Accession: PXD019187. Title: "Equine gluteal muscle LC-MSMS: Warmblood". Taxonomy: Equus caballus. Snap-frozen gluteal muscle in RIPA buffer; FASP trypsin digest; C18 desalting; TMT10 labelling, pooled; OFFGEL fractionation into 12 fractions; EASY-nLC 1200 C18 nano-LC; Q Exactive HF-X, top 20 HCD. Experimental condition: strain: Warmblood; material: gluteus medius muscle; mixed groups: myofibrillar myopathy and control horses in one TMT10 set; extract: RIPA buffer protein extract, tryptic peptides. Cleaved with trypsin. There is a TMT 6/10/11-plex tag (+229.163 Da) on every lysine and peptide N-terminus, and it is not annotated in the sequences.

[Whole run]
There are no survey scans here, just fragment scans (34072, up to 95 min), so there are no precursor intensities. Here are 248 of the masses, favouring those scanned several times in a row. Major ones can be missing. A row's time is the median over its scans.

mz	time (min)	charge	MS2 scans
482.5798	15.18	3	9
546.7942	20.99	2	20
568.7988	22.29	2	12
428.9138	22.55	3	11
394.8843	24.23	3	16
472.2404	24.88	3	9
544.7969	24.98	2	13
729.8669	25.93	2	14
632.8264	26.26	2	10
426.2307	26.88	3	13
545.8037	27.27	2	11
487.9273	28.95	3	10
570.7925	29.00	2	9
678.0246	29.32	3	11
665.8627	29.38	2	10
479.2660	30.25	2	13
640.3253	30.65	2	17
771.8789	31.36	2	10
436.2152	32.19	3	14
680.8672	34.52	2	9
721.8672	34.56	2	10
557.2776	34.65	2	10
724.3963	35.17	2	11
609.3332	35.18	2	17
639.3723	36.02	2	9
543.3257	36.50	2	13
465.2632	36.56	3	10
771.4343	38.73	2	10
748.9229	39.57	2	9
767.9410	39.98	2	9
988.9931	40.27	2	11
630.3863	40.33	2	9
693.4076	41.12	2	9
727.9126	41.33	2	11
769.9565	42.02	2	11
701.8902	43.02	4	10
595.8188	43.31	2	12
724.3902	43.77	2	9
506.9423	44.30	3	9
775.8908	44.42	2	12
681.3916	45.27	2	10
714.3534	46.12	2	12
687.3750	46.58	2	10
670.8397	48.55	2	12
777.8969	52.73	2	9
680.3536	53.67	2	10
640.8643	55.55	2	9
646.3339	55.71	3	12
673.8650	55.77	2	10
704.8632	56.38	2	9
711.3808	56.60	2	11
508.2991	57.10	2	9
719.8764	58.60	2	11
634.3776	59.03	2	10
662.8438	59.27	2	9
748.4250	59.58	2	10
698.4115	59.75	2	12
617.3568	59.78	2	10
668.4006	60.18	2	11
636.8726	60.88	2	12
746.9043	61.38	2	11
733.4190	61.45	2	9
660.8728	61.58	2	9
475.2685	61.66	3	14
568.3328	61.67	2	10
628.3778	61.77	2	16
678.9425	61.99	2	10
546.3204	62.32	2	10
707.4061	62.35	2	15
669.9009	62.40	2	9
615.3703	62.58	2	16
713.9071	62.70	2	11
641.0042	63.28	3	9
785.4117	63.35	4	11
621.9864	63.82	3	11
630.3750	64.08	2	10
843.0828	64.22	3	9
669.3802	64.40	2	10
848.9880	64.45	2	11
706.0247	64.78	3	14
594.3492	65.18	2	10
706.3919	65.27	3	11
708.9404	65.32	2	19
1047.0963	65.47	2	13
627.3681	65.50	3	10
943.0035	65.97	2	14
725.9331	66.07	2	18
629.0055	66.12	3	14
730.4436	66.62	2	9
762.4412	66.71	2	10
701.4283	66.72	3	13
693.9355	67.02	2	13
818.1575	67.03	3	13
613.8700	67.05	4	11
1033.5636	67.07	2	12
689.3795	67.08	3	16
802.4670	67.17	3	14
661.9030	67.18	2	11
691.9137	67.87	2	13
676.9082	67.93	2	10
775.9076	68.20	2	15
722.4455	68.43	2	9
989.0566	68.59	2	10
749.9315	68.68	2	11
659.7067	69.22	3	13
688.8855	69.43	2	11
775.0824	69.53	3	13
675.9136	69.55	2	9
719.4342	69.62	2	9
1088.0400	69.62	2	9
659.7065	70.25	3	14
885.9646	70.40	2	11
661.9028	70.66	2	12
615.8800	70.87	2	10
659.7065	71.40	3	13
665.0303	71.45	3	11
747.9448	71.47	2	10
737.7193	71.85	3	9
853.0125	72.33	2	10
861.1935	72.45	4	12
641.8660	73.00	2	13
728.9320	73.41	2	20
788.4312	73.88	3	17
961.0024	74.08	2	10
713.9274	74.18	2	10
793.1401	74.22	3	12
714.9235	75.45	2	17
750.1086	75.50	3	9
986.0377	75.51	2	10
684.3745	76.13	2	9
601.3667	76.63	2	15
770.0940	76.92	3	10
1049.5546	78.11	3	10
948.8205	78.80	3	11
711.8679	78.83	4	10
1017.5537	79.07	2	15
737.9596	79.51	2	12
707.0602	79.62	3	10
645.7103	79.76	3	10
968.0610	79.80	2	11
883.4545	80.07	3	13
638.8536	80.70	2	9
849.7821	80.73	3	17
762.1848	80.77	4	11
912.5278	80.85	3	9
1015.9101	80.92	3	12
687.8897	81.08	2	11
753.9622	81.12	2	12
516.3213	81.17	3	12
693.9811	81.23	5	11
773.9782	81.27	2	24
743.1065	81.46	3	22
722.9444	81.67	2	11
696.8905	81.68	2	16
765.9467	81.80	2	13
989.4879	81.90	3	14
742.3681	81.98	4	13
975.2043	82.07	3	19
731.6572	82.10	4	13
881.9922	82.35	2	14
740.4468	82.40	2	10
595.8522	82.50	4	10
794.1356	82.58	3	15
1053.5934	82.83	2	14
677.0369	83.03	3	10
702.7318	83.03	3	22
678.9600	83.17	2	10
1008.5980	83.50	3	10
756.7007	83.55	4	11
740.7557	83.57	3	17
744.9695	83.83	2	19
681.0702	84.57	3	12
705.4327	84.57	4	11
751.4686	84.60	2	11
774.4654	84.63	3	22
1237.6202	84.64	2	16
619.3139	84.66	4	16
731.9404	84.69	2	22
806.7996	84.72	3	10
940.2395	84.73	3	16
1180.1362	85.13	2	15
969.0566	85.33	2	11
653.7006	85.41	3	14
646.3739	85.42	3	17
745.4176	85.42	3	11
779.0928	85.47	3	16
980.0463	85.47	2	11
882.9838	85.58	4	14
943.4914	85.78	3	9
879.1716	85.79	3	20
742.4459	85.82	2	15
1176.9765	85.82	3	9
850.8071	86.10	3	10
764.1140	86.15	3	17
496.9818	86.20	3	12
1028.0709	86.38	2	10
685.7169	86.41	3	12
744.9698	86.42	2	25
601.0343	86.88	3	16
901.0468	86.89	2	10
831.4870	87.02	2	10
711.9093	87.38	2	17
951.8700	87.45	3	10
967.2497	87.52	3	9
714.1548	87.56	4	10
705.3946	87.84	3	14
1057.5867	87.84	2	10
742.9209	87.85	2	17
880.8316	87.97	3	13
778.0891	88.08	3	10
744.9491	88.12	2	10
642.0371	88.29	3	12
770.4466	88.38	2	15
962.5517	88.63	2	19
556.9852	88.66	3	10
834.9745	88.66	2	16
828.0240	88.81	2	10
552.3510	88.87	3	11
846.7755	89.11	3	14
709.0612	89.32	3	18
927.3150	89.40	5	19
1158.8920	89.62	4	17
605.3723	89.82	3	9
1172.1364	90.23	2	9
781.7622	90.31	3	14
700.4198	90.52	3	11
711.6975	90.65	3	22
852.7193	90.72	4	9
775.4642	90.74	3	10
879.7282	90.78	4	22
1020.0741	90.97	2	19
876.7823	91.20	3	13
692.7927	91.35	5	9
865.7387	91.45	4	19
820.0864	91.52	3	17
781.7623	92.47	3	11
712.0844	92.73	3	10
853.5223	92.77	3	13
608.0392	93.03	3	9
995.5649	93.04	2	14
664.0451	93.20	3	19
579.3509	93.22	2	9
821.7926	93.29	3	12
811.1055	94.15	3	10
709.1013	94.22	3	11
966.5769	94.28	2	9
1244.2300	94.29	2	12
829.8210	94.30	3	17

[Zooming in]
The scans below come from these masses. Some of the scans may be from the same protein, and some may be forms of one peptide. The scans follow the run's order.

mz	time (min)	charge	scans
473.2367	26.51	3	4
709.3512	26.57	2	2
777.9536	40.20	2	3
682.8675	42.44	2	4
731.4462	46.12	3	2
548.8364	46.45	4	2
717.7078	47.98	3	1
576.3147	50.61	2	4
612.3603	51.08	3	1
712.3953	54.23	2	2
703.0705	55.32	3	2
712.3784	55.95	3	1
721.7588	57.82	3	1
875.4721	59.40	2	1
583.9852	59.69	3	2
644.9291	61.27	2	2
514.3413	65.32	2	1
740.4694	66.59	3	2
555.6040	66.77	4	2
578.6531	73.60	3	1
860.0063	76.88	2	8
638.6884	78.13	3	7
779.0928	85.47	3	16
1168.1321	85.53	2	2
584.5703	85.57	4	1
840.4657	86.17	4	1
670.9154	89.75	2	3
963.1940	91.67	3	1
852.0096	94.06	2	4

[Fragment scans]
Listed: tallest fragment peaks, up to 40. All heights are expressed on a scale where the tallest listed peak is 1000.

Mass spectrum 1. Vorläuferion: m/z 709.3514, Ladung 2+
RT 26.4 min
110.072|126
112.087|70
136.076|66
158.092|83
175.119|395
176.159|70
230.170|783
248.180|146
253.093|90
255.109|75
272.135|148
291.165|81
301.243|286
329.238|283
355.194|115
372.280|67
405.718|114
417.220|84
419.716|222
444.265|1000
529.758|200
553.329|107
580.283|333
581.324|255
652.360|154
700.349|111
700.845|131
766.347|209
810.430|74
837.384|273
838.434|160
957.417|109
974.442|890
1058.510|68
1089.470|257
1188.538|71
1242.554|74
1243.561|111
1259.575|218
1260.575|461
ID: VDHAGEYGANR, probability 99%
Source protein: Coenzyme Q7, hydroxylase (COQ7, F6YA13)
Annotated peaks: 110.072 -> imm. H | 112.087 -> imm. R-NH3 | 136.076 -> imm. Y | 158.092 -> y1-NH3 | 175.119 -> y1 | 230.170 -> cleaved tag | 253.093 -> int(DH) | 272.135 -> y2-NH3 | 301.243 -> a1 | 329.238 -> b1 | 355.194 -> b5^2 | 417.220 -> y4 | 419.716 -> b6^2 | 444.265 -> b2 | 529.758 -> b8^2 | 553.329 -> a3 | 580.283 -> y5 | 581.324 -> b3 | 652.360 -> b4 | 700.349 -> precursor-H2O^2 | 700.845 -> precursor-NH3^2 | 766.347 -> y7 | 837.384 -> y8 | 957.417 -> y9-NH3 | 974.442 -> y9 | 1058.510 -> b8 | 1089.470 -> y10

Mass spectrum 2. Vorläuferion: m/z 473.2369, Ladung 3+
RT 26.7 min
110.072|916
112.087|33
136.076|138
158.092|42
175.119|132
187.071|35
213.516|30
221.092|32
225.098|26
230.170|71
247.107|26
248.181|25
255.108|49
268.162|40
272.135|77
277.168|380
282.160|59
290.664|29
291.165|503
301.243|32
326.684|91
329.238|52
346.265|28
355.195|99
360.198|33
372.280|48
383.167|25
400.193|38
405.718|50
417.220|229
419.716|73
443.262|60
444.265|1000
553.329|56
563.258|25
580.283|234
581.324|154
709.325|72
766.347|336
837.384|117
Same neutral mass as scan 1, in a different charge state and at about the same time. Shared peaks include that scan's b3, b5^2, b6^2, y1, y4, y5, y7 and y8.
ID: VDHAGEYGANR, probability 99%
Source protein: Coenzyme Q7, hydroxylase (COQ7, F6YA13)
Annotated peaks: 110.072 -> imm. H | 112.087 -> imm. R-NH3 | 136.076 -> imm. Y | 158.092 -> y1-NH3 | 175.119 -> y1 | 187.071 -> int(GE) | 221.092 -> int(YG) | 230.170 -> cleaved tag | 272.135 -> y2-NH3 | 282.160 -> b3-H2O^2 | 291.165 -> b3^2 | 301.243 -> a1 | 326.684 -> b4^2 | 329.238 -> b1 | 355.195 -> b5^2 | 360.198 -> y3 | 400.193 -> y4-NH3 | 417.220 -> y4 | 419.716 -> b6^2 | 444.265 -> b2 | 553.329 -> a3 | 563.258 -> y5-NH3 | 580.283 -> y5 | 581.324 -> b3 | 709.325 -> y6 | 766.347 -> y7 | 837.384 -> y8

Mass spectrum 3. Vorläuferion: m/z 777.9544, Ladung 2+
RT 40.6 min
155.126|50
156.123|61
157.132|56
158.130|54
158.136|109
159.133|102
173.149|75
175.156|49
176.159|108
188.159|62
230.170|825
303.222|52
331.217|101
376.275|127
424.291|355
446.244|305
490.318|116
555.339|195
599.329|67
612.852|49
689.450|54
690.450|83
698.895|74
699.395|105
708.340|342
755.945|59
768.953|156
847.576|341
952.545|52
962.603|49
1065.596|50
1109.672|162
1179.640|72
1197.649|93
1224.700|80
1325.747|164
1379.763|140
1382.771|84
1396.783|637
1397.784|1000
ID: TDFDKNK, probability 99%
Source protein: Isocitrate dehydrogenase [NADP] (IDH2, A0A5F5PUT8)
Annotated peaks: 230.170 -> cleaved tag | 303.222 -> a1 | 331.217 -> b1 | 376.275 -> y1 | 446.244 -> b2 | 490.318 -> y2 | 555.339 -> y5^2 | 612.852 -> y6^2 | 708.340 -> b4 | 768.953 -> precursor-H2O^2 | 847.576 -> y3 | 962.603 -> y4 | 1065.596 -> b5 | 1109.672 -> y5 | 1179.640 -> b6 | 1224.700 -> y6

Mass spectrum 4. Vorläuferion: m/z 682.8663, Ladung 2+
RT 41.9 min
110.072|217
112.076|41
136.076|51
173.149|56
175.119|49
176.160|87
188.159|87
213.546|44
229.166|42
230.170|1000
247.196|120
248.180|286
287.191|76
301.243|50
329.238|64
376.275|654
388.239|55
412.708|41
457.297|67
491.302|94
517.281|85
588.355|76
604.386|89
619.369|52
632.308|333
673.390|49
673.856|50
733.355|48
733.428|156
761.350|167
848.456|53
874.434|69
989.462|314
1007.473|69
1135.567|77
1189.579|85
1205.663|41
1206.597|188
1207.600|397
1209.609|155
ID: GTEDELDK, probability 99%
Source protein: Nucleoporin 210 like (TPM3, A0A5F5PGV6)
Annotated peaks: 230.170 -> cleaved tag | 287.191 -> b1 | 376.275 -> y1 | 388.239 -> b2 | 491.302 -> y2 | 517.281 -> b3 | 604.386 -> y3 | 632.308 -> b4 | 733.355 -> a5 | 733.428 -> y4 | 761.350 -> b5 | 848.456 -> y5 | 874.434 -> b6 | 989.462 -> b7

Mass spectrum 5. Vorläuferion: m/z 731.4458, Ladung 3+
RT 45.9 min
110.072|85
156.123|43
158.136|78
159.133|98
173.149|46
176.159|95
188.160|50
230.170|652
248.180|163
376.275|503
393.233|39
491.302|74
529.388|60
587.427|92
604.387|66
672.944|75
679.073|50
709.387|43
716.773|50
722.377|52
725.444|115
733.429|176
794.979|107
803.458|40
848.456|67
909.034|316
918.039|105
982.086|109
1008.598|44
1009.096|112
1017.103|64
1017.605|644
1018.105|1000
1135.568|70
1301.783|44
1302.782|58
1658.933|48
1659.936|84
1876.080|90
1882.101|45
Against scan 4, this peptide measures about 827.60 Da heavier. Shared peaks include that scan's y1, y2, y3, y4 and y5.
ID: KLKGTEDELDK, probability 98%
Source protein: Nucleoporin 210 like (TPM3, A0A5F5PGV6)
Annotated peaks: 230.170 -> cleaved tag | 376.275 -> y1 | 491.302 -> y2 | 529.388 -> b3^2 | 587.427 -> b1 | 604.387 -> y3 | 672.944 -> b6^2 | 725.444 -> precursor-H2O^3 | 733.429 -> y4 | 794.979 -> b8^2 | 803.458 -> y10^2 | 848.456 -> y5 | 909.034 -> b10^2 | 1135.568 -> y8

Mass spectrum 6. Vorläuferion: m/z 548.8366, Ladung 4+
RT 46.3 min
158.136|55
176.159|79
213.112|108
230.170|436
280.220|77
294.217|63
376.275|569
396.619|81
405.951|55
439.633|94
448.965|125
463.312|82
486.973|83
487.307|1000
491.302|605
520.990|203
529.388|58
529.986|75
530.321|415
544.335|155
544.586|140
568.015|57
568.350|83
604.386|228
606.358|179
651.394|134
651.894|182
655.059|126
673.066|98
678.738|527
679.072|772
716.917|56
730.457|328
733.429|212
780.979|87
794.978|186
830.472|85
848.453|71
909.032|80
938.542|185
The same neutral mass as scan 5, in a different charge state and at about the same time. Shared peaks include scan 5's b3^2, b8^2, b10^2, y1, y2, y3, y4 and y5.
ID: KLKGTEDELDK, probability 95%
Source protein: Nucleoporin 210 like (TPM3, A0A5F5PGV6)
Annotated peaks: 230.170 -> cleaved tag | 294.217 -> b1^2 | 376.275 -> y1 | 405.951 -> b5^3 | 448.965 -> b6^3 | 487.307 -> b7^3 | 491.302 -> y2 | 529.388 -> b3^2 | 530.321 -> b8^3 | 544.335 -> precursor-H2O^4 | 544.586 -> precursor-NH3^4 | 568.015 -> b9^3 | 568.350 -> b9^3 isotope | 604.386 -> y3 | 606.358 -> b10^3 | 730.457 -> b7^2 | 733.429 -> y4 | 794.978 -> b8^2 | 848.453 -> y5 | 909.032 -> b10^2

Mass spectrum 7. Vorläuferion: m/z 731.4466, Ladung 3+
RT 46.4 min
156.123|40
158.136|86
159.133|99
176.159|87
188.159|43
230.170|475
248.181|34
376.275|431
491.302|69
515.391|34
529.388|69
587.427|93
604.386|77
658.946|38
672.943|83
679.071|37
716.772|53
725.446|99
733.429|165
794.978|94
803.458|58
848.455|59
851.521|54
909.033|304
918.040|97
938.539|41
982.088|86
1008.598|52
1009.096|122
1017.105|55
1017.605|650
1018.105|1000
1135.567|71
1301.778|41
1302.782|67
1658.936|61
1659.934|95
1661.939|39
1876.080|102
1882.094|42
The same neutral mass as scan 6, at another charge and at about the same time. Recurring here: scan 6's b3^2, b8^2, b10^2, y1, y2, y3, y4 and y5.
ID: KLKGTEDELDK, probability 99%
Source protein: Nucleoporin 210 like (TPM3, A0A5F5PGV6)
Annotated peaks: 230.170 -> cleaved tag | 376.275 -> y1 | 491.302 -> y2 | 529.388 -> b3^2 | 587.427 -> b1 | 604.386 -> y3 | 672.943 -> b6^2 | 725.446 -> precursor-H2O^3 | 733.429 -> y4 | 794.978 -> b8^2 | 803.458 -> y10^2 | 848.455 -> y5 | 851.521 -> b9^2 | 909.033 -> b10^2 | 1135.567 -> y8

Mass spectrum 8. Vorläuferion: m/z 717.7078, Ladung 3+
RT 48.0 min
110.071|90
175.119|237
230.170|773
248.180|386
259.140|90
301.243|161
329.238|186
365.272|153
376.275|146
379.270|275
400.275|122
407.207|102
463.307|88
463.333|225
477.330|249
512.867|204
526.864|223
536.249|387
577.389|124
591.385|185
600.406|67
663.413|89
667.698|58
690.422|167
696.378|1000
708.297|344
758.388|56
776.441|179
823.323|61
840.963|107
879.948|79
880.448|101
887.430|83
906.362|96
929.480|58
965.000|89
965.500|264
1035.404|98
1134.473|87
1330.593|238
ID: VAKPVVEM[+15.9949]DGDEMTR, probability 99%
Source protein: Isocitrate dehydrogenase [NADP] (IDH2, A0A5F5PUT8)
Annotated peaks: 175.119 -> y1 | 230.170 -> cleaved tag | 259.140 -> y2-NH3 | 301.243 -> a1 | 329.238 -> b1 | 379.270 -> b3^2 | 400.275 -> b2 | 407.207 -> y3 | 477.330 -> b5^2 | 526.864 -> b6^2 | 536.249 -> y4 | 591.385 -> b7^2 | 696.378 -> precursor-CH4SO^3 | 708.297 -> y6 | 823.323 -> y7 | 906.362 -> y8-CH4SO | 929.480 -> b13-H2O^2 | 1035.404 -> y9-CH4SO | 1134.473 -> y10-CH4SO | 1330.593 -> y12-CH4SO

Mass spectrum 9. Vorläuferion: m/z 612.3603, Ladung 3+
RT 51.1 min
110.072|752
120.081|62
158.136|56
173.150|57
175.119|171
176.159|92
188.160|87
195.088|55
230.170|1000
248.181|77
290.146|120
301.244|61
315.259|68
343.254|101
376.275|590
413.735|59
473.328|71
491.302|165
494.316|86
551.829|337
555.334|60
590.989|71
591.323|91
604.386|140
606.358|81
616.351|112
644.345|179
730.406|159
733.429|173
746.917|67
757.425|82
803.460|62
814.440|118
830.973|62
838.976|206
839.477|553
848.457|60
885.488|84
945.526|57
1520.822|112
Relative to scan 5, this peptide measures about 357.26 Da lighter. The peaks in common include that scan's y1, y2, y3, y4 and y5. Shifted by that mass, divided by the ion's charge: scan 5's b6^2 to 494.316 (b5^2 here), b8^2 to 616.351 (b7^2 here), b10^2 to 730.406 (b9^2 here).
ID: LKGTEDELDK, probability 98%
Source protein: Nucleoporin 210 like (TPM3, A0A5F5PGV6)
Annotated peaks: 230.170 -> cleaved tag | 315.259 -> a1 | 343.254 -> b1 | 376.275 -> y1 | 491.302 -> y2 | 494.316 -> b5^2 | 551.829 -> b6^2 | 604.386 -> y3 | 606.358 -> precursor-H2O^3 | 616.351 -> b7^2 | 730.406 -> b9^2 | 733.429 -> y4 | 746.917 -> y9^2 | 848.457 -> y5

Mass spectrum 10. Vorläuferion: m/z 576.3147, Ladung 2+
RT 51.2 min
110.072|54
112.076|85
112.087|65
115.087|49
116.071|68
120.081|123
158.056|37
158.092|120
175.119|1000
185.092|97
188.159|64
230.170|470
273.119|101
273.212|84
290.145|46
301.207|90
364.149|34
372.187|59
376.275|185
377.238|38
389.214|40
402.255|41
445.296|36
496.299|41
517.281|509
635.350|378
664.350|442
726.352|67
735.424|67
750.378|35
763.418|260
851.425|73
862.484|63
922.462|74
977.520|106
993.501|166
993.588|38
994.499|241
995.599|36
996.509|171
ID: ATDFVVDR, probability 99%
Source protein: Isocitrate dehydrogenase [NADP] (IDH2, A0A5F5PUT8)
Annotated peaks: 112.087 -> imm. R-NH3 | 120.081 -> imm. F | 158.092 -> y1-NH3 | 175.119 -> y1 | 230.170 -> cleaved tag | 273.119 -> y2-NH3 | 273.212 -> a1 | 290.145 -> y2 | 301.207 -> b1 | 364.149 -> int(TDF) | 372.187 -> y3-NH3 | 389.214 -> y3 | 402.255 -> b2 | 517.281 -> b3 | 635.350 -> y5 | 664.350 -> b4 | 735.424 -> a5 | 750.378 -> y6 | 763.418 -> b5 | 851.425 -> y7 | 862.484 -> b6 | 977.520 -> b7

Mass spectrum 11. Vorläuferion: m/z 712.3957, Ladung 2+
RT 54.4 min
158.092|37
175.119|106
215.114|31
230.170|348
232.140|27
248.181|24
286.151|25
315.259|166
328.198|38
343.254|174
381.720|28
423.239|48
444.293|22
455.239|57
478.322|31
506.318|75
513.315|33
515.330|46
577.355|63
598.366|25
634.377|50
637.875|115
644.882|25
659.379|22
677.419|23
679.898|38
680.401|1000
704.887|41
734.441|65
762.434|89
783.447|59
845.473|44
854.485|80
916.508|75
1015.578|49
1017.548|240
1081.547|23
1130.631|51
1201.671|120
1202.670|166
ID: IYAGQM[+15.9949]AVLGR, probability 99%
Source protein: Coenzyme Q7, hydroxylase (COQ7, F6YA13)
Annotated peaks: 158.092 -> y1-NH3 | 175.119 -> y1 | 215.114 -> y2-NH3 | 230.170 -> cleaved tag | 232.140 -> y2 | 315.259 -> a1 | 328.198 -> y3-NH3 | 343.254 -> b1 | 444.293 -> y4 | 478.322 -> a2 | 506.318 -> b2 | 515.330 -> y5 | 577.355 -> b3 | 598.366 -> y6-CH4SO | 634.377 -> b4 | 680.401 -> precursor-CH4SO^2 | 734.441 -> a5 | 762.434 -> b5 | 783.447 -> y8-CH4SO | 845.473 -> b6-CH4SO | 854.485 -> y9-CH4SO | 916.508 -> b7-CH4SO | 1015.578 -> b8-CH4SO | 1017.548 -> y10-CH4SO | 1081.547 -> y10

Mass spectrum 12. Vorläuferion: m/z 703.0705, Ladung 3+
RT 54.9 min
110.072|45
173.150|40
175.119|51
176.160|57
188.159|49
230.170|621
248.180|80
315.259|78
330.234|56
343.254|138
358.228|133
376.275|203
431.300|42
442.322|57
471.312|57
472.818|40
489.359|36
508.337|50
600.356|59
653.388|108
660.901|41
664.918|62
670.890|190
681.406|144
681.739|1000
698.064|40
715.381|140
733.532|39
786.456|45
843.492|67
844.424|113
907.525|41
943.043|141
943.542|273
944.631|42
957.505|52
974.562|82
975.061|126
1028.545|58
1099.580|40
ID: QLEDELAAM[+15.9949]QKK, probability 99%
Source protein: Nucleoporin 210 like (TPM3, A0A5F5PGV6)
Annotated peaks: 230.170 -> cleaved tag | 330.234 -> a1 | 358.228 -> b1 | 376.275 -> y1 | 431.300 -> y3^2 | 471.312 -> b2 | 600.356 -> b3 | 681.739 -> precursor-CH4SO^3 | 715.381 -> b4 | 733.532 -> y2 | 844.424 -> b5 | 944.631 -> y4-CH4SO | 957.505 -> b6 | 1028.545 -> b7 | 1099.580 -> b8

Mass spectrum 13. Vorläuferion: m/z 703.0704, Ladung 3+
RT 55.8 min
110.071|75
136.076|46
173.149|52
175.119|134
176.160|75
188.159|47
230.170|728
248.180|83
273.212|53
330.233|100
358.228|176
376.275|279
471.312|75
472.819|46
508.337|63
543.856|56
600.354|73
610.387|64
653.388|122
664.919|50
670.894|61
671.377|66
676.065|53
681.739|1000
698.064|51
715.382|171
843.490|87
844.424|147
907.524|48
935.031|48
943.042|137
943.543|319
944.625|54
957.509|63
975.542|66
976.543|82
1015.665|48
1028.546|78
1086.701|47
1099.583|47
The same precursor as scan 12. Shared peaks include scan 12's b2, b3, b4, b5, b6, b7, b8 and y1.
ID: QLEDELAAM[+15.9949]QKK, probability 99%
Source protein: Nucleoporin 210 like (TPM3, A0A5F5PGV6)
Annotated peaks: 230.170 -> cleaved tag | 330.233 -> a1 | 358.228 -> b1 | 376.275 -> y1 | 471.312 -> b2 | 600.354 -> b3 | 681.739 -> precursor-CH4SO^3 | 715.382 -> b4 | 844.424 -> b5 | 944.625 -> y4-CH4SO | 957.509 -> b6 | 1015.665 -> y5-CH4SO | 1028.546 -> b7 | 1086.701 -> y6-CH4SO | 1099.583 -> b8

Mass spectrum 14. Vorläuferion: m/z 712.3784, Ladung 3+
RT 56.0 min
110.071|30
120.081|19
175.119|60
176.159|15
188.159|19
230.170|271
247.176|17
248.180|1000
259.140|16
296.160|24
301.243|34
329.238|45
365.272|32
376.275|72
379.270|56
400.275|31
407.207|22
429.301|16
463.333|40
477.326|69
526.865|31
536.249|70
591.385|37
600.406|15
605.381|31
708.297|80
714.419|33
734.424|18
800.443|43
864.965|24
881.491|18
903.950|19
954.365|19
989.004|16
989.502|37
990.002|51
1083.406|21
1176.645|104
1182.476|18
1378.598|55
Relative to scan 8, this peptide measures about 15.99 Da lighter. Shared peaks include that scan's b3^2, b5^2, b6^2, b7^2, y1, y3, y4 and y6.
ID: VAKPVVEMDGDEMTR, probability 99%
Source protein: Isocitrate dehydrogenase [NADP] (IDH2, A0A5F5PUT8)
Annotated peaks: 175.119 -> y1 | 230.170 -> cleaved tag | 259.140 -> y2-NH3 | 301.243 -> a1 | 329.238 -> b1 | 379.270 -> b3^2 | 400.275 -> b2 | 407.207 -> y3 | 477.326 -> b5^2 | 526.865 -> b6^2 | 536.249 -> y4 | 591.385 -> b7^2 | 708.297 -> y6 | 714.419 -> b9^2 | 734.424 -> b10-NH3^2 | 800.443 -> b11^2 | 864.965 -> b12^2 | 903.950 -> y14^2 | 954.365 -> y8 | 1083.406 -> y9 | 1182.476 -> y10 | 1378.598 -> y12

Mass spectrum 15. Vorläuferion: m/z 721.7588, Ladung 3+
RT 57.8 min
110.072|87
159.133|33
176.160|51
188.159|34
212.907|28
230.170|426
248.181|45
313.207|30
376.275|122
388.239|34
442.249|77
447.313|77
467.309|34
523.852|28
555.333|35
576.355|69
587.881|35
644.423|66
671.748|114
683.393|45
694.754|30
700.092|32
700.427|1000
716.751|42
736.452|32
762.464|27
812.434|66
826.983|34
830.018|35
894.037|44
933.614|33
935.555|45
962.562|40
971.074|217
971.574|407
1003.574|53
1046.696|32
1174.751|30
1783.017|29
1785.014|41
ID: M[+15.9949]ELQEIQLKEAK, probability 50% / M[+15.9949]EIQEIQLKEAK, probability 50%
Leucine and isoleucine cannot be told apart here.
Source protein: Nucleoporin 210 like (TPM3, A0A5F5PGV6)
Annotated peaks under the best match: 230.170 -> cleaved tag | 376.275 -> y1 | 442.249 -> b2-CH4SO | 447.313 -> y2 | 467.309 -> y4^2 | 523.852 -> y5^2 | 555.333 -> b3-CH4SO | 576.355 -> y3 | 587.881 -> y6^2 | 644.423 -> y7^2 | 683.393 -> b4-CH4SO | 700.427 -> y8-NH3^2 | 812.434 -> b5-CH4SO | 894.037 -> y11^2 | 933.614 -> y4 | 1046.696 -> y5 | 1174.751 -> y6

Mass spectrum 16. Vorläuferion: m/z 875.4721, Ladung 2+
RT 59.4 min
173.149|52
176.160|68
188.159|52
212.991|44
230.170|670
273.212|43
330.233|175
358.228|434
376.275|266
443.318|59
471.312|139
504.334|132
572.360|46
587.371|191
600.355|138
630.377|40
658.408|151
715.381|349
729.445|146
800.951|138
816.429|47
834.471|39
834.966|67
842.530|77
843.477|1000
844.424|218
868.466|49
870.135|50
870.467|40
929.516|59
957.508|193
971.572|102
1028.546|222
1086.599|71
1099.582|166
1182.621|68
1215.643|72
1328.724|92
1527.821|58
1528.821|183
Against scan 13, the neutral mass is about 357.26 Da lighter. Shared peaks include scan 13's b2, b3, b4, b5, b6, b7, b8 and y1.
ID: QLEDELAAM[+15.9949]QK, probability 99%
Source protein: Nucleoporin 210 like (TPM3, A0A5F5PGV6)
Annotated peaks: 230.170 -> cleaved tag | 330.233 -> a1 | 358.228 -> b1 | 376.275 -> y1 | 443.318 -> a2 | 471.312 -> b2 | 504.334 -> y2 | 572.360 -> a3 | 587.371 -> y3-CH4SO | 600.355 -> b3 | 658.408 -> y4-CH4SO | 715.381 -> b4 | 729.445 -> y5-CH4SO | 816.429 -> a5 | 842.530 -> y6-CH4SO | 843.477 -> precursor-CH4SO^2 | 844.424 -> b5 | 929.516 -> a6 | 957.508 -> b6 | 971.572 -> y7-CH4SO | 1028.546 -> b7 | 1086.599 -> y8-CH4SO | 1099.582 -> b8 | 1182.621 -> b9-CH4SO | 1215.643 -> y9-CH4SO | 1328.724 -> y10-CH4SO

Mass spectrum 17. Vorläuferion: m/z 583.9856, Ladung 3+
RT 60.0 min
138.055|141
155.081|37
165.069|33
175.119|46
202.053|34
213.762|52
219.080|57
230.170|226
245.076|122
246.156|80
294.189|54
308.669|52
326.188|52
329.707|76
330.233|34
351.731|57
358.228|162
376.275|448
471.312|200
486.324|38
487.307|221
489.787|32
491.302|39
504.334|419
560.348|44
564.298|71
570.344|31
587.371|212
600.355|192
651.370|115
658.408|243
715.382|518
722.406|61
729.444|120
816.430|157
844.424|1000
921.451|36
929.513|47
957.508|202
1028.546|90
Same neutral mass as scan 16, at another charge. The peaks in common include that scan's b2, b3, b4, b5, b6, b7, y1 and y2.
ID: QLEDELAAM[+15.9949]QK, probability 99%
Source protein: Nucleoporin 210 like (TPM3, A0A5F5PGV6)
Annotated peaks: 219.080 -> int(AM[+15.9949]) | 230.170 -> cleaved tag | 245.076 -> int(ED) | 294.189 -> y3-CH4SO^2 | 326.188 -> y3^2 | 330.233 -> a1 | 358.228 -> b1 | 376.275 -> y1 | 471.312 -> b2 | 486.324 -> y2-H2O | 487.307 -> y2-NH3 | 504.334 -> y2 | 587.371 -> y3-CH4SO | 600.355 -> b3 | 651.370 -> y3 | 658.408 -> y4-CH4SO | 715.382 -> b4 | 722.406 -> y4 | 729.444 -> y5-CH4SO | 816.430 -> a5 | 844.424 -> b5 | 929.513 -> a6 | 957.508 -> b6 | 1028.546 -> b7

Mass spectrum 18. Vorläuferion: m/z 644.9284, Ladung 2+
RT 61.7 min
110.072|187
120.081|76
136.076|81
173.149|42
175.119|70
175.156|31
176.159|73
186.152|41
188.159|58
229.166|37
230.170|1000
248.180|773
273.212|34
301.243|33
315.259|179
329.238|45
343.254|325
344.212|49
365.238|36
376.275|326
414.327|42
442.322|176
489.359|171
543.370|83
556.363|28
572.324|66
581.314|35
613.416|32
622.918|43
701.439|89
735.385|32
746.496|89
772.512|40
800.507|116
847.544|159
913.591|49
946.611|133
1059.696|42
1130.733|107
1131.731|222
ID: LVTTGVLK, probability 90%
Source protein: Histone H1.0 (A0A9L0T469)
Annotated peaks: 230.170 -> cleaved tag | 315.259 -> a1 | 343.254 -> b1 | 365.238 -> y5-NH3^2 | 376.275 -> y1 | 414.327 -> a2 | 442.322 -> b2 | 489.359 -> y2 | 543.370 -> b3 | 701.439 -> b5 | 746.496 -> y5 | 772.512 -> a6 | 800.507 -> b6 | 847.544 -> y6 | 913.591 -> b7 | 946.611 -> y7

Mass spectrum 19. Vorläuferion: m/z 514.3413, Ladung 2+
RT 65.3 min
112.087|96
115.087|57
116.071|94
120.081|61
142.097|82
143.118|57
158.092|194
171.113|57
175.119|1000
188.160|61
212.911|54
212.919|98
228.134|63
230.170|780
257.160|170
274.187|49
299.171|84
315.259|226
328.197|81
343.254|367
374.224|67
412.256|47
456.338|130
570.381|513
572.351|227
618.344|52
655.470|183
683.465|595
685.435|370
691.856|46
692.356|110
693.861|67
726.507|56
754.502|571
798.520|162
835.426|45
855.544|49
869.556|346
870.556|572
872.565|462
ID: LLGGLAVR, probability 99%
Source protein: Small ribosomal subunit protein uS3 (RPS3, F7BA94)
Annotated peaks: 112.087 -> imm. R-NH3 | 143.118 -> int(LG-CO) | 158.092 -> y1-NH3 | 171.113 -> int(LG) | 175.119 -> y1 | 228.134 -> int(LGG) | 230.170 -> cleaved tag | 257.160 -> y2-NH3 | 274.187 -> y2 | 299.171 -> int(GGLA) | 315.259 -> a1 | 328.197 -> y3-NH3 | 343.254 -> b1 | 456.338 -> b2 | 570.381 -> b4 | 572.351 -> y6 | 655.470 -> a5 | 683.465 -> b5 | 685.435 -> y7 | 726.507 -> a6 | 754.502 -> b6

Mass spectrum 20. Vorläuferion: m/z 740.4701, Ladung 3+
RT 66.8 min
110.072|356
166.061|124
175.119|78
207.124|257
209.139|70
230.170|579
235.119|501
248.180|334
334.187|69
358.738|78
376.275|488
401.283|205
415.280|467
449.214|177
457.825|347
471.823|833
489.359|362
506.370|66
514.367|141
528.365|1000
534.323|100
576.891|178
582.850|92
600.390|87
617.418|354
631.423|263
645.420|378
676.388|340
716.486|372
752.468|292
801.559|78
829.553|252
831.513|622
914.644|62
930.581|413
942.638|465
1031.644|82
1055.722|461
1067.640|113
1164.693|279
ID: EKLILPHVDVQLK, probability 99%
Source protein: Isocitrate dehydrogenase [NADP] (IDH2, A0A5F5PUT8)
Annotated peaks: 110.072 -> imm. H | 207.124 -> int(PH-CO) | 230.170 -> cleaved tag | 235.119 -> int(PH) | 334.187 -> int(PHV) | 358.738 -> b2^2 | 376.275 -> y1 | 415.280 -> b3^2 | 449.214 -> int(PHVD) | 471.823 -> b4^2 | 489.359 -> y2 | 528.365 -> b5^2 | 534.323 -> y7^2 | 576.891 -> b6^2 | 582.850 -> y8^2 | 600.390 -> y3-NH3 | 617.418 -> y3 | 645.420 -> b7^2 | 716.486 -> y4 | 752.468 -> b9^2 | 801.559 -> a3 | 829.553 -> b3 | 831.513 -> y5 | 914.644 -> a4 | 930.581 -> y6 | 942.638 -> b4 | 1055.722 -> b5 | 1067.640 -> y7 | 1164.693 -> y8

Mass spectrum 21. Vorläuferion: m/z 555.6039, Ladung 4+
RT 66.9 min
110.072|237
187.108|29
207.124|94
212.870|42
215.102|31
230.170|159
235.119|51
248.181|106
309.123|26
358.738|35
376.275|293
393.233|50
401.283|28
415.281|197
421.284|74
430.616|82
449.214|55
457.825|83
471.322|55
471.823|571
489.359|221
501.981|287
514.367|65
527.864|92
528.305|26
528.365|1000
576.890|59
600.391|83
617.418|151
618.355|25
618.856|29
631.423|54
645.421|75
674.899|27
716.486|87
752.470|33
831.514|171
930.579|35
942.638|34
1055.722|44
The same neutral mass as scan 20, in a different charge state and at about the same time. Recurring here: that scan's b7^2, b9^2, y1, y2, y3, y4, y5 and y6.
ID: EKLILPHVDVQLK, probability 99%
Source protein: Isocitrate dehydrogenase [NADP] (IDH2, A0A5F5PUT8)
Annotated peaks: 110.072 -> imm. H | 187.108 -> int(VD-CO) | 207.124 -> int(PH-CO) | 215.102 -> int(VD) | 230.170 -> cleaved tag | 235.119 -> int(PH) | 358.738 -> b2^2 | 376.275 -> y1 | 415.281 -> b3^2 | 430.616 -> b7^3 | 449.214 -> int(PHVD) | 471.823 -> b4^2 | 489.359 -> y2 | 501.981 -> b9^3 | 528.365 -> b5^2 | 576.890 -> b6^2 | 600.391 -> y3-NH3 | 617.418 -> y3 | 645.421 -> b7^2 | 716.486 -> y4 | 752.470 -> b9^2 | 831.514 -> y5 | 930.579 -> y6 | 942.638 -> b4 | 1055.722 -> b5

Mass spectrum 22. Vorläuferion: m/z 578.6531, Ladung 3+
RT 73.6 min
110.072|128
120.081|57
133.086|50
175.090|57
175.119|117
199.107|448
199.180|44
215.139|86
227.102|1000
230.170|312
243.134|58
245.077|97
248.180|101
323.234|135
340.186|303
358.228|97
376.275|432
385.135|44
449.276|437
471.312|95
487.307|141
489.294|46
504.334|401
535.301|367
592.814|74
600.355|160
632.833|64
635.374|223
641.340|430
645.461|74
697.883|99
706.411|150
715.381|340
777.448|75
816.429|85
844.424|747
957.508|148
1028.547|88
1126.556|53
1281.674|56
Relative to scan 16, this peptide measures about 15.99 Da lighter. Recurring here: scan 16's b2, b3, b4, b5, b6, b7, y1 and y2.
ID: QLEDELAAMQK, probability 99%
Source protein: Nucleoporin 210 like (TPM3, A0A5F5PGV6)
Annotated peaks: 230.170 -> cleaved tag | 358.228 -> b1 | 376.275 -> y1 | 471.312 -> b2 | 487.307 -> y2-NH3 | 504.334 -> y2 | 600.355 -> b3 | 635.374 -> y3 | 706.411 -> y4 | 715.381 -> b4 | 777.448 -> y5 | 816.429 -> a5 | 844.424 -> b5 | 957.508 -> b6 | 1028.547 -> b7

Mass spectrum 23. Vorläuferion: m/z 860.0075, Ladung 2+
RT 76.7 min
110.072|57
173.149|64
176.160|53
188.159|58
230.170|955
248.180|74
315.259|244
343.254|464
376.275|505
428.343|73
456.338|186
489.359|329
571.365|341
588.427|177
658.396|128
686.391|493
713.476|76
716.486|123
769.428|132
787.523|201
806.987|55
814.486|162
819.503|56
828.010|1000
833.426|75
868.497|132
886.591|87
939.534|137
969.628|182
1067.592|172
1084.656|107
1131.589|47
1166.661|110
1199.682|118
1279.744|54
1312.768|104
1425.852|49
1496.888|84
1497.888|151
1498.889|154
ID: LIDDM[+15.9949]VAQVLK, probability 99%
Source protein: Isocitrate dehydrogenase [NADP] (IDH2, A0A5F5PUT8)
Annotated peaks: 230.170 -> cleaved tag | 315.259 -> a1 | 343.254 -> b1 | 376.275 -> y1 | 428.343 -> a2 | 456.338 -> b2 | 489.359 -> y2 | 571.365 -> b3 | 588.427 -> y3 | 658.396 -> a4 | 686.391 -> b4 | 716.486 -> y4 | 769.428 -> b5-CH4SO | 787.523 -> y5 | 828.010 -> precursor-CH4SO^2 | 833.426 -> b5 | 868.497 -> b6-CH4SO | 886.591 -> y6 | 939.534 -> b7-CH4SO | 969.628 -> y7-CH4SO | 1067.592 -> b8-CH4SO | 1084.656 -> y8-CH4SO | 1131.589 -> b8 | 1166.661 -> b9-CH4SO | 1199.682 -> y9-CH4SO | 1279.744 -> b10-CH4SO | 1312.768 -> y10-CH4SO

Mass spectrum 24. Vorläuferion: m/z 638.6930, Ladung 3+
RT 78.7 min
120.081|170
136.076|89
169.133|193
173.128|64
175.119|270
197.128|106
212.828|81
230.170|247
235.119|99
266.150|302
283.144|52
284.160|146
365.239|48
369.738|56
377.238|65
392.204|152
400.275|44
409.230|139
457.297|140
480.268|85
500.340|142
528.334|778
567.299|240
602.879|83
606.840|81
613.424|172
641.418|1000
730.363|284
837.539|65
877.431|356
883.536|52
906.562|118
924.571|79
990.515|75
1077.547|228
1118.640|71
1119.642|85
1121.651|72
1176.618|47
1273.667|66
ID: GLGAIPVSIFYSAPHR, probability 99%
Source protein: Kynurenine--oxoglutarate transaminase 1 (KYAT1, A0A3Q2H247)
Annotated peaks: 120.081 -> imm. F | 136.076 -> imm. Y | 169.133 -> int(PV-CO) | 175.119 -> y1 | 197.128 -> int(PV) | 230.170 -> cleaved tag | 235.119 -> int(PH) | 266.150 -> int(PVS-H2O) | 284.160 -> int(PVS) | 392.204 -> y3-NH3 | 400.275 -> b2 | 409.230 -> y3 | 457.297 -> b3 | 480.268 -> y4 | 500.340 -> a4 | 528.334 -> b4 | 567.299 -> y5 | 613.424 -> a5 | 641.418 -> b5 | 730.363 -> y6 | 837.539 -> b7 | 877.431 -> y7 | 906.562 -> b8-H2O | 924.571 -> b8 | 990.515 -> y8 | 1077.547 -> y9 | 1176.618 -> y10 | 1273.667 -> y11

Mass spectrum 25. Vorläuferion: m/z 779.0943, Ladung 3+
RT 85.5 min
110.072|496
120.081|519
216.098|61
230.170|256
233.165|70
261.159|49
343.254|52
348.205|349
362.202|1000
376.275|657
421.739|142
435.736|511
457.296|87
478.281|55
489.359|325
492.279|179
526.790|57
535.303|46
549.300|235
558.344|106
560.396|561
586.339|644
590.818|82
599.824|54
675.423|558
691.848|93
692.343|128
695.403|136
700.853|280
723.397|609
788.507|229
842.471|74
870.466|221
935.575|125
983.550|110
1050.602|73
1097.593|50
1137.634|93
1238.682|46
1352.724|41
ID: LNEHFLNTSDFLDAIK, probability 99%
Source protein: Isocitrate dehydrogenase [NADP] (IDH2, A0A5F5PUT8)
Annotated peaks: 110.072 -> imm. H | 120.081 -> imm. F | 216.098 -> int(NT) | 230.170 -> cleaved tag | 233.165 -> int(FL-CO) | 261.159 -> int(FL) | 343.254 -> b1 | 362.202 -> b4^2 | 376.275 -> y1 | 435.736 -> b5^2 | 457.296 -> b2 | 489.359 -> y2 | 492.279 -> b6^2 | 549.300 -> b7^2 | 558.344 -> a3 | 560.396 -> y3 | 586.339 -> b3 | 590.818 -> b8-H2O^2 | 599.824 -> b8^2 | 675.423 -> y4 | 691.848 -> b10-H2O^2 | 692.343 -> b10-NH3^2 | 695.403 -> a4 | 700.853 -> b10^2 | 723.397 -> b4 | 788.507 -> y5 | 842.471 -> a5 | 870.466 -> b5 | 935.575 -> y6 | 983.550 -> b6 | 1050.602 -> y7 | 1097.593 -> b7 | 1137.634 -> y8 | 1238.682 -> y9 | 1352.724 -> y10

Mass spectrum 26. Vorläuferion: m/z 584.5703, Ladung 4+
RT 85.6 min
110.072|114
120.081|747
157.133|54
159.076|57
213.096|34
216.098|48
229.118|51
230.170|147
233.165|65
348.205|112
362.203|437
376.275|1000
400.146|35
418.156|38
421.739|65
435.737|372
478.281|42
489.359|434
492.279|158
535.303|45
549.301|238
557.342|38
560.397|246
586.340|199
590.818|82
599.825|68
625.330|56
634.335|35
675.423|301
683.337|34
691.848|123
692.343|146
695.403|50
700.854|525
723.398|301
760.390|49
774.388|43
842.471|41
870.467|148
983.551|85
Same neutral mass as scan 25, at another charge and at about the same time. Shared peaks include scan 25's b6^2, b7^2, b8^2, b10^2, y1, y2, y3 and y4.
ID: LNEHFLNTSDFLDAIK, probability 99%
Source protein: Isocitrate dehydrogenase [NADP] (IDH2, A0A5F5PUT8)
Annotated peaks: 110.072 -> imm. H | 120.081 -> imm. F | 216.098 -> int(NT) | 229.118 -> int(LD) | 230.170 -> cleaved tag | 362.203 -> b4^2 | 376.275 -> y1 | 418.156 -> int(NTSD) | 435.737 -> b5^2 | 489.359 -> y2 | 492.279 -> b6^2 | 549.301 -> b7^2 | 560.397 -> y3 | 586.340 -> b3 | 590.818 -> b8-H2O^2 | 599.825 -> b8^2 | 634.335 -> b9-H2O^2 | 675.423 -> y4 | 691.848 -> b10-H2O^2 | 692.343 -> b10-NH3^2 | 695.403 -> a4 | 700.854 -> b10^2 | 723.398 -> b4 | 774.388 -> b11^2 | 842.471 -> a5 | 870.467 -> b5 | 983.551 -> b6

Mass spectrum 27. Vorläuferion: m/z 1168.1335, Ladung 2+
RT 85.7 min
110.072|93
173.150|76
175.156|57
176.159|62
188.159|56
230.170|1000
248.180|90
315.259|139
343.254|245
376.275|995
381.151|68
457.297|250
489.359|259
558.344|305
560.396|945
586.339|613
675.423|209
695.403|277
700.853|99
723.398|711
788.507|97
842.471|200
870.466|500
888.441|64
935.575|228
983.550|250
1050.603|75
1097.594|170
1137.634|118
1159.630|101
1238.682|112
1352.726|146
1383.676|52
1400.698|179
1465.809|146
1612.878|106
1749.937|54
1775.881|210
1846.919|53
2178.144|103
The same neutral mass as scan 26, at another charge and at about the same time. Recurring here: scan 26's b4, b5, b6, b10^2, y1, y2, y3 and y4.
ID: LNEHFLNTSDFLDAIK, probability 99%
Source protein: Isocitrate dehydrogenase [NADP] (IDH2, A0A5F5PUT8)
Annotated peaks: 110.072 -> imm. H | 230.170 -> cleaved tag | 315.259 -> a1 | 343.254 -> b1 | 376.275 -> y1 | 381.151 -> int(NEH) | 457.297 -> b2 | 489.359 -> y2 | 558.344 -> a3 | 560.396 -> y3 | 586.339 -> b3 | 675.423 -> y4 | 695.403 -> a4 | 700.853 -> b10^2 | 723.398 -> b4 | 788.507 -> y5 | 842.471 -> a5 | 870.466 -> b5 | 888.441 -> b13^2 | 935.575 -> y6 | 983.550 -> b6 | 1050.603 -> y7 | 1097.594 -> b7 | 1137.634 -> y8 | 1159.630 -> precursor-NH3^2 | 1238.682 -> y9 | 1352.726 -> y10 | 1383.676 -> b10-NH3 | 1400.698 -> b10 | 1465.809 -> y11 | 1612.878 -> y12 | 1749.937 -> y13 | 1775.881 -> b13 | 1846.919 -> b14

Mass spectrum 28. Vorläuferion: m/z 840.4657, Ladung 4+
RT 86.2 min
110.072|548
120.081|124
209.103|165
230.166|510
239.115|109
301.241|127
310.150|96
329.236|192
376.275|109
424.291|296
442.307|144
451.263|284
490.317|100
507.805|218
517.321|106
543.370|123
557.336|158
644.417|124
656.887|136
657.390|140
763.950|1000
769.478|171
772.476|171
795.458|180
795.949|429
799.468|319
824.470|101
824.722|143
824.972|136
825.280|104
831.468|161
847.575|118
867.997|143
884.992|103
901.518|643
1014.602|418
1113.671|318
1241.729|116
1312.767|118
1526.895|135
ID: VLTTQELVQAFTHAPAM[+15.9949]LEADKGGK, probability 99%
Source protein: Activator of 90 kDa heat shock protein ATPase homolog 1 (AHSA1, F6UA86)
Annotated peaks: 110.072 -> imm. H | 120.081 -> imm. F | 209.103 -> int(HA) | 239.115 -> int(TH) | 301.241 -> a1 | 310.150 -> int(THA) | 329.236 -> b1 | 376.275 -> y1 | 424.291 -> y4^2 | 490.317 -> y3 | 517.321 -> y6^2 | 543.370 -> b3 | 644.417 -> b4 | 763.950 -> y11-CH4SO^2 | 772.476 -> b5 | 795.949 -> y11^2 | 799.468 -> y12-CH4SO^2 | 824.470 -> precursor-CH4SO^4 | 824.722 -> precursor-CH4SO^4 isotope | 824.972 -> precursor-CH4SO^4 2nd isotope | 831.468 -> y12^2 | 847.575 -> y4 | 884.992 -> b14^2 | 901.518 -> b6 | 1014.602 -> b7 | 1113.671 -> b8 | 1241.729 -> b9 | 1312.767 -> b10 | 1526.895 -> y11-CH4SO

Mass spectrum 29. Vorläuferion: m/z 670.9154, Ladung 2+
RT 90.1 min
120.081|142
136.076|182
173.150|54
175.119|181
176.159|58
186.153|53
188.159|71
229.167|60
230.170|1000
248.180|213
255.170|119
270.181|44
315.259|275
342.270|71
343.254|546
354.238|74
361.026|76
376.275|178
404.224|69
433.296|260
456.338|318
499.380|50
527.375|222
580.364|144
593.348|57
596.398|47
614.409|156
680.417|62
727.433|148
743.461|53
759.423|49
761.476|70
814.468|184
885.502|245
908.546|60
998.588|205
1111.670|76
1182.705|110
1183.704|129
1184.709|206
ID: ILASFFGK, probability 99%
Source protein: Kynurenine--oxoglutarate transaminase 1 (KYAT1, A0A3Q2H247)
Annotated peaks: 120.081 -> imm. F | 230.170 -> cleaved tag | 315.259 -> a1 | 343.254 -> b1 | 376.275 -> y1 | 433.296 -> y2 | 456.338 -> b2 | 499.380 -> a3 | 527.375 -> b3 | 580.364 -> y3 | 596.398 -> b4-H2O | 614.409 -> b4 | 727.433 -> y4 | 743.461 -> b5-H2O | 761.476 -> b5 | 814.468 -> y5 | 885.502 -> y6 | 908.546 -> b6 | 998.588 -> y7

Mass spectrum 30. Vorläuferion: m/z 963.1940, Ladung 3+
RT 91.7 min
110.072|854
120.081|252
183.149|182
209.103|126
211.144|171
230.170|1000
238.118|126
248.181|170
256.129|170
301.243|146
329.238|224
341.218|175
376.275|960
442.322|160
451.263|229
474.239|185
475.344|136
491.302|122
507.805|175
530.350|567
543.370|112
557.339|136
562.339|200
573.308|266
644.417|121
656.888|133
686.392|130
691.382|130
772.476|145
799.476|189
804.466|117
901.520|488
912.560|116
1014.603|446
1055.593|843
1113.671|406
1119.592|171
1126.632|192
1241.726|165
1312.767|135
Relative to scan 28, the neutral mass is about 471.27 Da lighter. The peaks in common include scan 28's b4, b5, b6, b7, b8, b9, b10 and y1.
ID: VLTTQELVQAFTHAPAM[+15.9949]LEADK, probability 99%
Source protein: Activator of 90 kDa heat shock protein ATPase homolog 1 (AHSA1, F6UA86)
Annotated peaks: 110.072 -> imm. H | 120.081 -> imm. F | 209.103 -> int(HA) | 230.170 -> cleaved tag | 301.243 -> a1 | 329.238 -> b1 | 341.218 -> int(LVQ) | 376.275 -> y1 | 442.322 -> b2 | 491.302 -> y2 | 543.370 -> b3 | 562.339 -> y3 | 644.417 -> b4 | 691.382 -> y4 | 772.476 -> b5 | 804.466 -> y5 | 901.520 -> b6 | 1014.603 -> b7 | 1055.593 -> y8-CH4SO | 1113.671 -> b8 | 1119.592 -> y8 | 1126.632 -> y9-CH4SO | 1241.726 -> b9 | 1312.767 -> b10
Probable second peptide in the scan: EVDILISTALIPGK (2+), giving 530.350 -> y3 | 573.308 -> b3 | 686.392 -> b4 | 799.476 -> b5 | 912.560 -> b6

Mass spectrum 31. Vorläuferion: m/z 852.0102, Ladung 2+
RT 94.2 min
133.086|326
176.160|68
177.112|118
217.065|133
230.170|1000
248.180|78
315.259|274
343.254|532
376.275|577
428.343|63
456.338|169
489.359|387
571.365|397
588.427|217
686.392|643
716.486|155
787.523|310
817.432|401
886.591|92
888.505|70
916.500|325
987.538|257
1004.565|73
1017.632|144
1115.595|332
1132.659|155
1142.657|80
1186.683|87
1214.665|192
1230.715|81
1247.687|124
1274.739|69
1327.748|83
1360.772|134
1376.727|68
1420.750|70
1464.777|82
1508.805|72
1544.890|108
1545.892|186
Against scan 23, this peptide measures about 15.99 Da lighter. The peaks in common include that scan's b3, b4, y1, y2, y3, y4, y5 and y6. Shifted by that mass: scan 23's b5 to 817.432, b8 to 1115.595.
ID: LIDDMVAQVLK, probability 99%
Source protein: Isocitrate dehydrogenase [NADP] (IDH2, A0A5F5PUT8)
Annotated peaks: 230.170 -> cleaved tag | 315.259 -> a1 | 343.254 -> b1 | 376.275 -> y1 | 428.343 -> a2 | 456.338 -> b2 | 489.359 -> y2 | 571.365 -> b3 | 588.427 -> y3 | 686.392 -> b4 | 716.486 -> y4 | 787.523 -> y5 | 817.432 -> b5 | 886.591 -> y6 | 888.505 -> a6 | 916.500 -> b6 | 987.538 -> b7 | 1017.632 -> y7 | 1115.595 -> b8 | 1132.659 -> y8 | 1214.665 -> b9 | 1247.687 -> y9 | 1327.748 -> b10 | 1360.772 -> y10

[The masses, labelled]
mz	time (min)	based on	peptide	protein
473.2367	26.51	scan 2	VDHAGEYGANR	COQ7
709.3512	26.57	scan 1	VDHAGEYGANR	COQ7
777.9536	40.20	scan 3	TDFDKNK	IDH2
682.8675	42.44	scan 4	GTEDELDK	TPM3
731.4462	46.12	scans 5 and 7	KLKGTEDELDK	TPM3
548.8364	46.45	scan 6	KLKGTEDELDK	TPM3
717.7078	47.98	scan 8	VAKPVVEM[+15.9949]DGDEMTR	IDH2
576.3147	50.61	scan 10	ATDFVVDR	IDH2
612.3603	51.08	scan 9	LKGTEDELDK	TPM3
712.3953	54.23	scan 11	IYAGQM[+15.9949]AVLGR	COQ7
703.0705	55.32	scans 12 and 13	QLEDELAAM[+15.9949]QKK	TPM3
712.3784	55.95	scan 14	VAKPVVEMDGDEMTR	IDH2
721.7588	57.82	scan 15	M[+15.9949]ELQEIQLKEAK (I or L uncertain)	TPM3
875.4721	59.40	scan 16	QLEDELAAM[+15.9949]QK	TPM3
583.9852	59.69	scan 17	QLEDELAAM[+15.9949]QK	TPM3
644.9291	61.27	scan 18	LVTTGVLK	Histone H1.0 (A0A9L0T469)
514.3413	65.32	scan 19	LLGGLAVR	RPS3
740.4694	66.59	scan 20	EKLILPHVDVQLK	IDH2
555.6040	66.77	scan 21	EKLILPHVDVQLK	IDH2
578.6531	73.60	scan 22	QLEDELAAMQK	TPM3
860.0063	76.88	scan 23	LIDDM[+15.9949]VAQVLK	IDH2
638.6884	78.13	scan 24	GLGAIPVSIFYSAPHR	KYAT1
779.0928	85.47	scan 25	LNEHFLNTSDFLDAIK	IDH2
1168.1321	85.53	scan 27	LNEHFLNTSDFLDAIK	IDH2
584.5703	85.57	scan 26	LNEHFLNTSDFLDAIK	IDH2
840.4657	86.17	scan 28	VLTTQELVQAFTHAPAM[+15.9949]LEADKGGK	AHSA1
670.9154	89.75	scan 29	ILASFFGK	KYAT1
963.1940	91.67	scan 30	VLTTQELVQAFTHAPAM[+15.9949]LEADK	AHSA1
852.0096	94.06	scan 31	LIDDMVAQVLK	IDH2

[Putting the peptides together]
- Scans 1, 2 and 11: 2 peptides of Coenzyme Q7, hydroxylase (COQ7, F6YA13). These scans cover residues 55-76 of its 117 residues.
- Scans 3, 8, 10, 14, 20, 21, 23, 25, 26, 27 and 31: 6 peptides of Isocitrate dehydrogenase [NADP] (IDH2, A0A5F5PUT8). These scans cover residues 66-80, 88-100, 201-208, 296-302, 309-319 and 447-462 of its 472 residues.
- Scans 4, 5, 6, 7, 9, 12, 13, 15, 16, 17 and 22: 6 peptides of Nucleoporin 210 like (TPM3, A0A5F5PGV6). These scans cover residues 39-60 and 142-153 of its 285 residues.
- Scans 24 and 29: 2 peptides of Kynurenine--oxoglutarate transaminase 1 (KYAT1, A0A3Q2H247). These scans cover residues 177-184 and 477-492 of its 526 residues.
- Scans 28 and 30: 2 peptides of Activator of 90 kDa heat shock protein ATPase homolog 1 (AHSA1, F6UA86). These scans cover residues 226-250 of its 341 residues.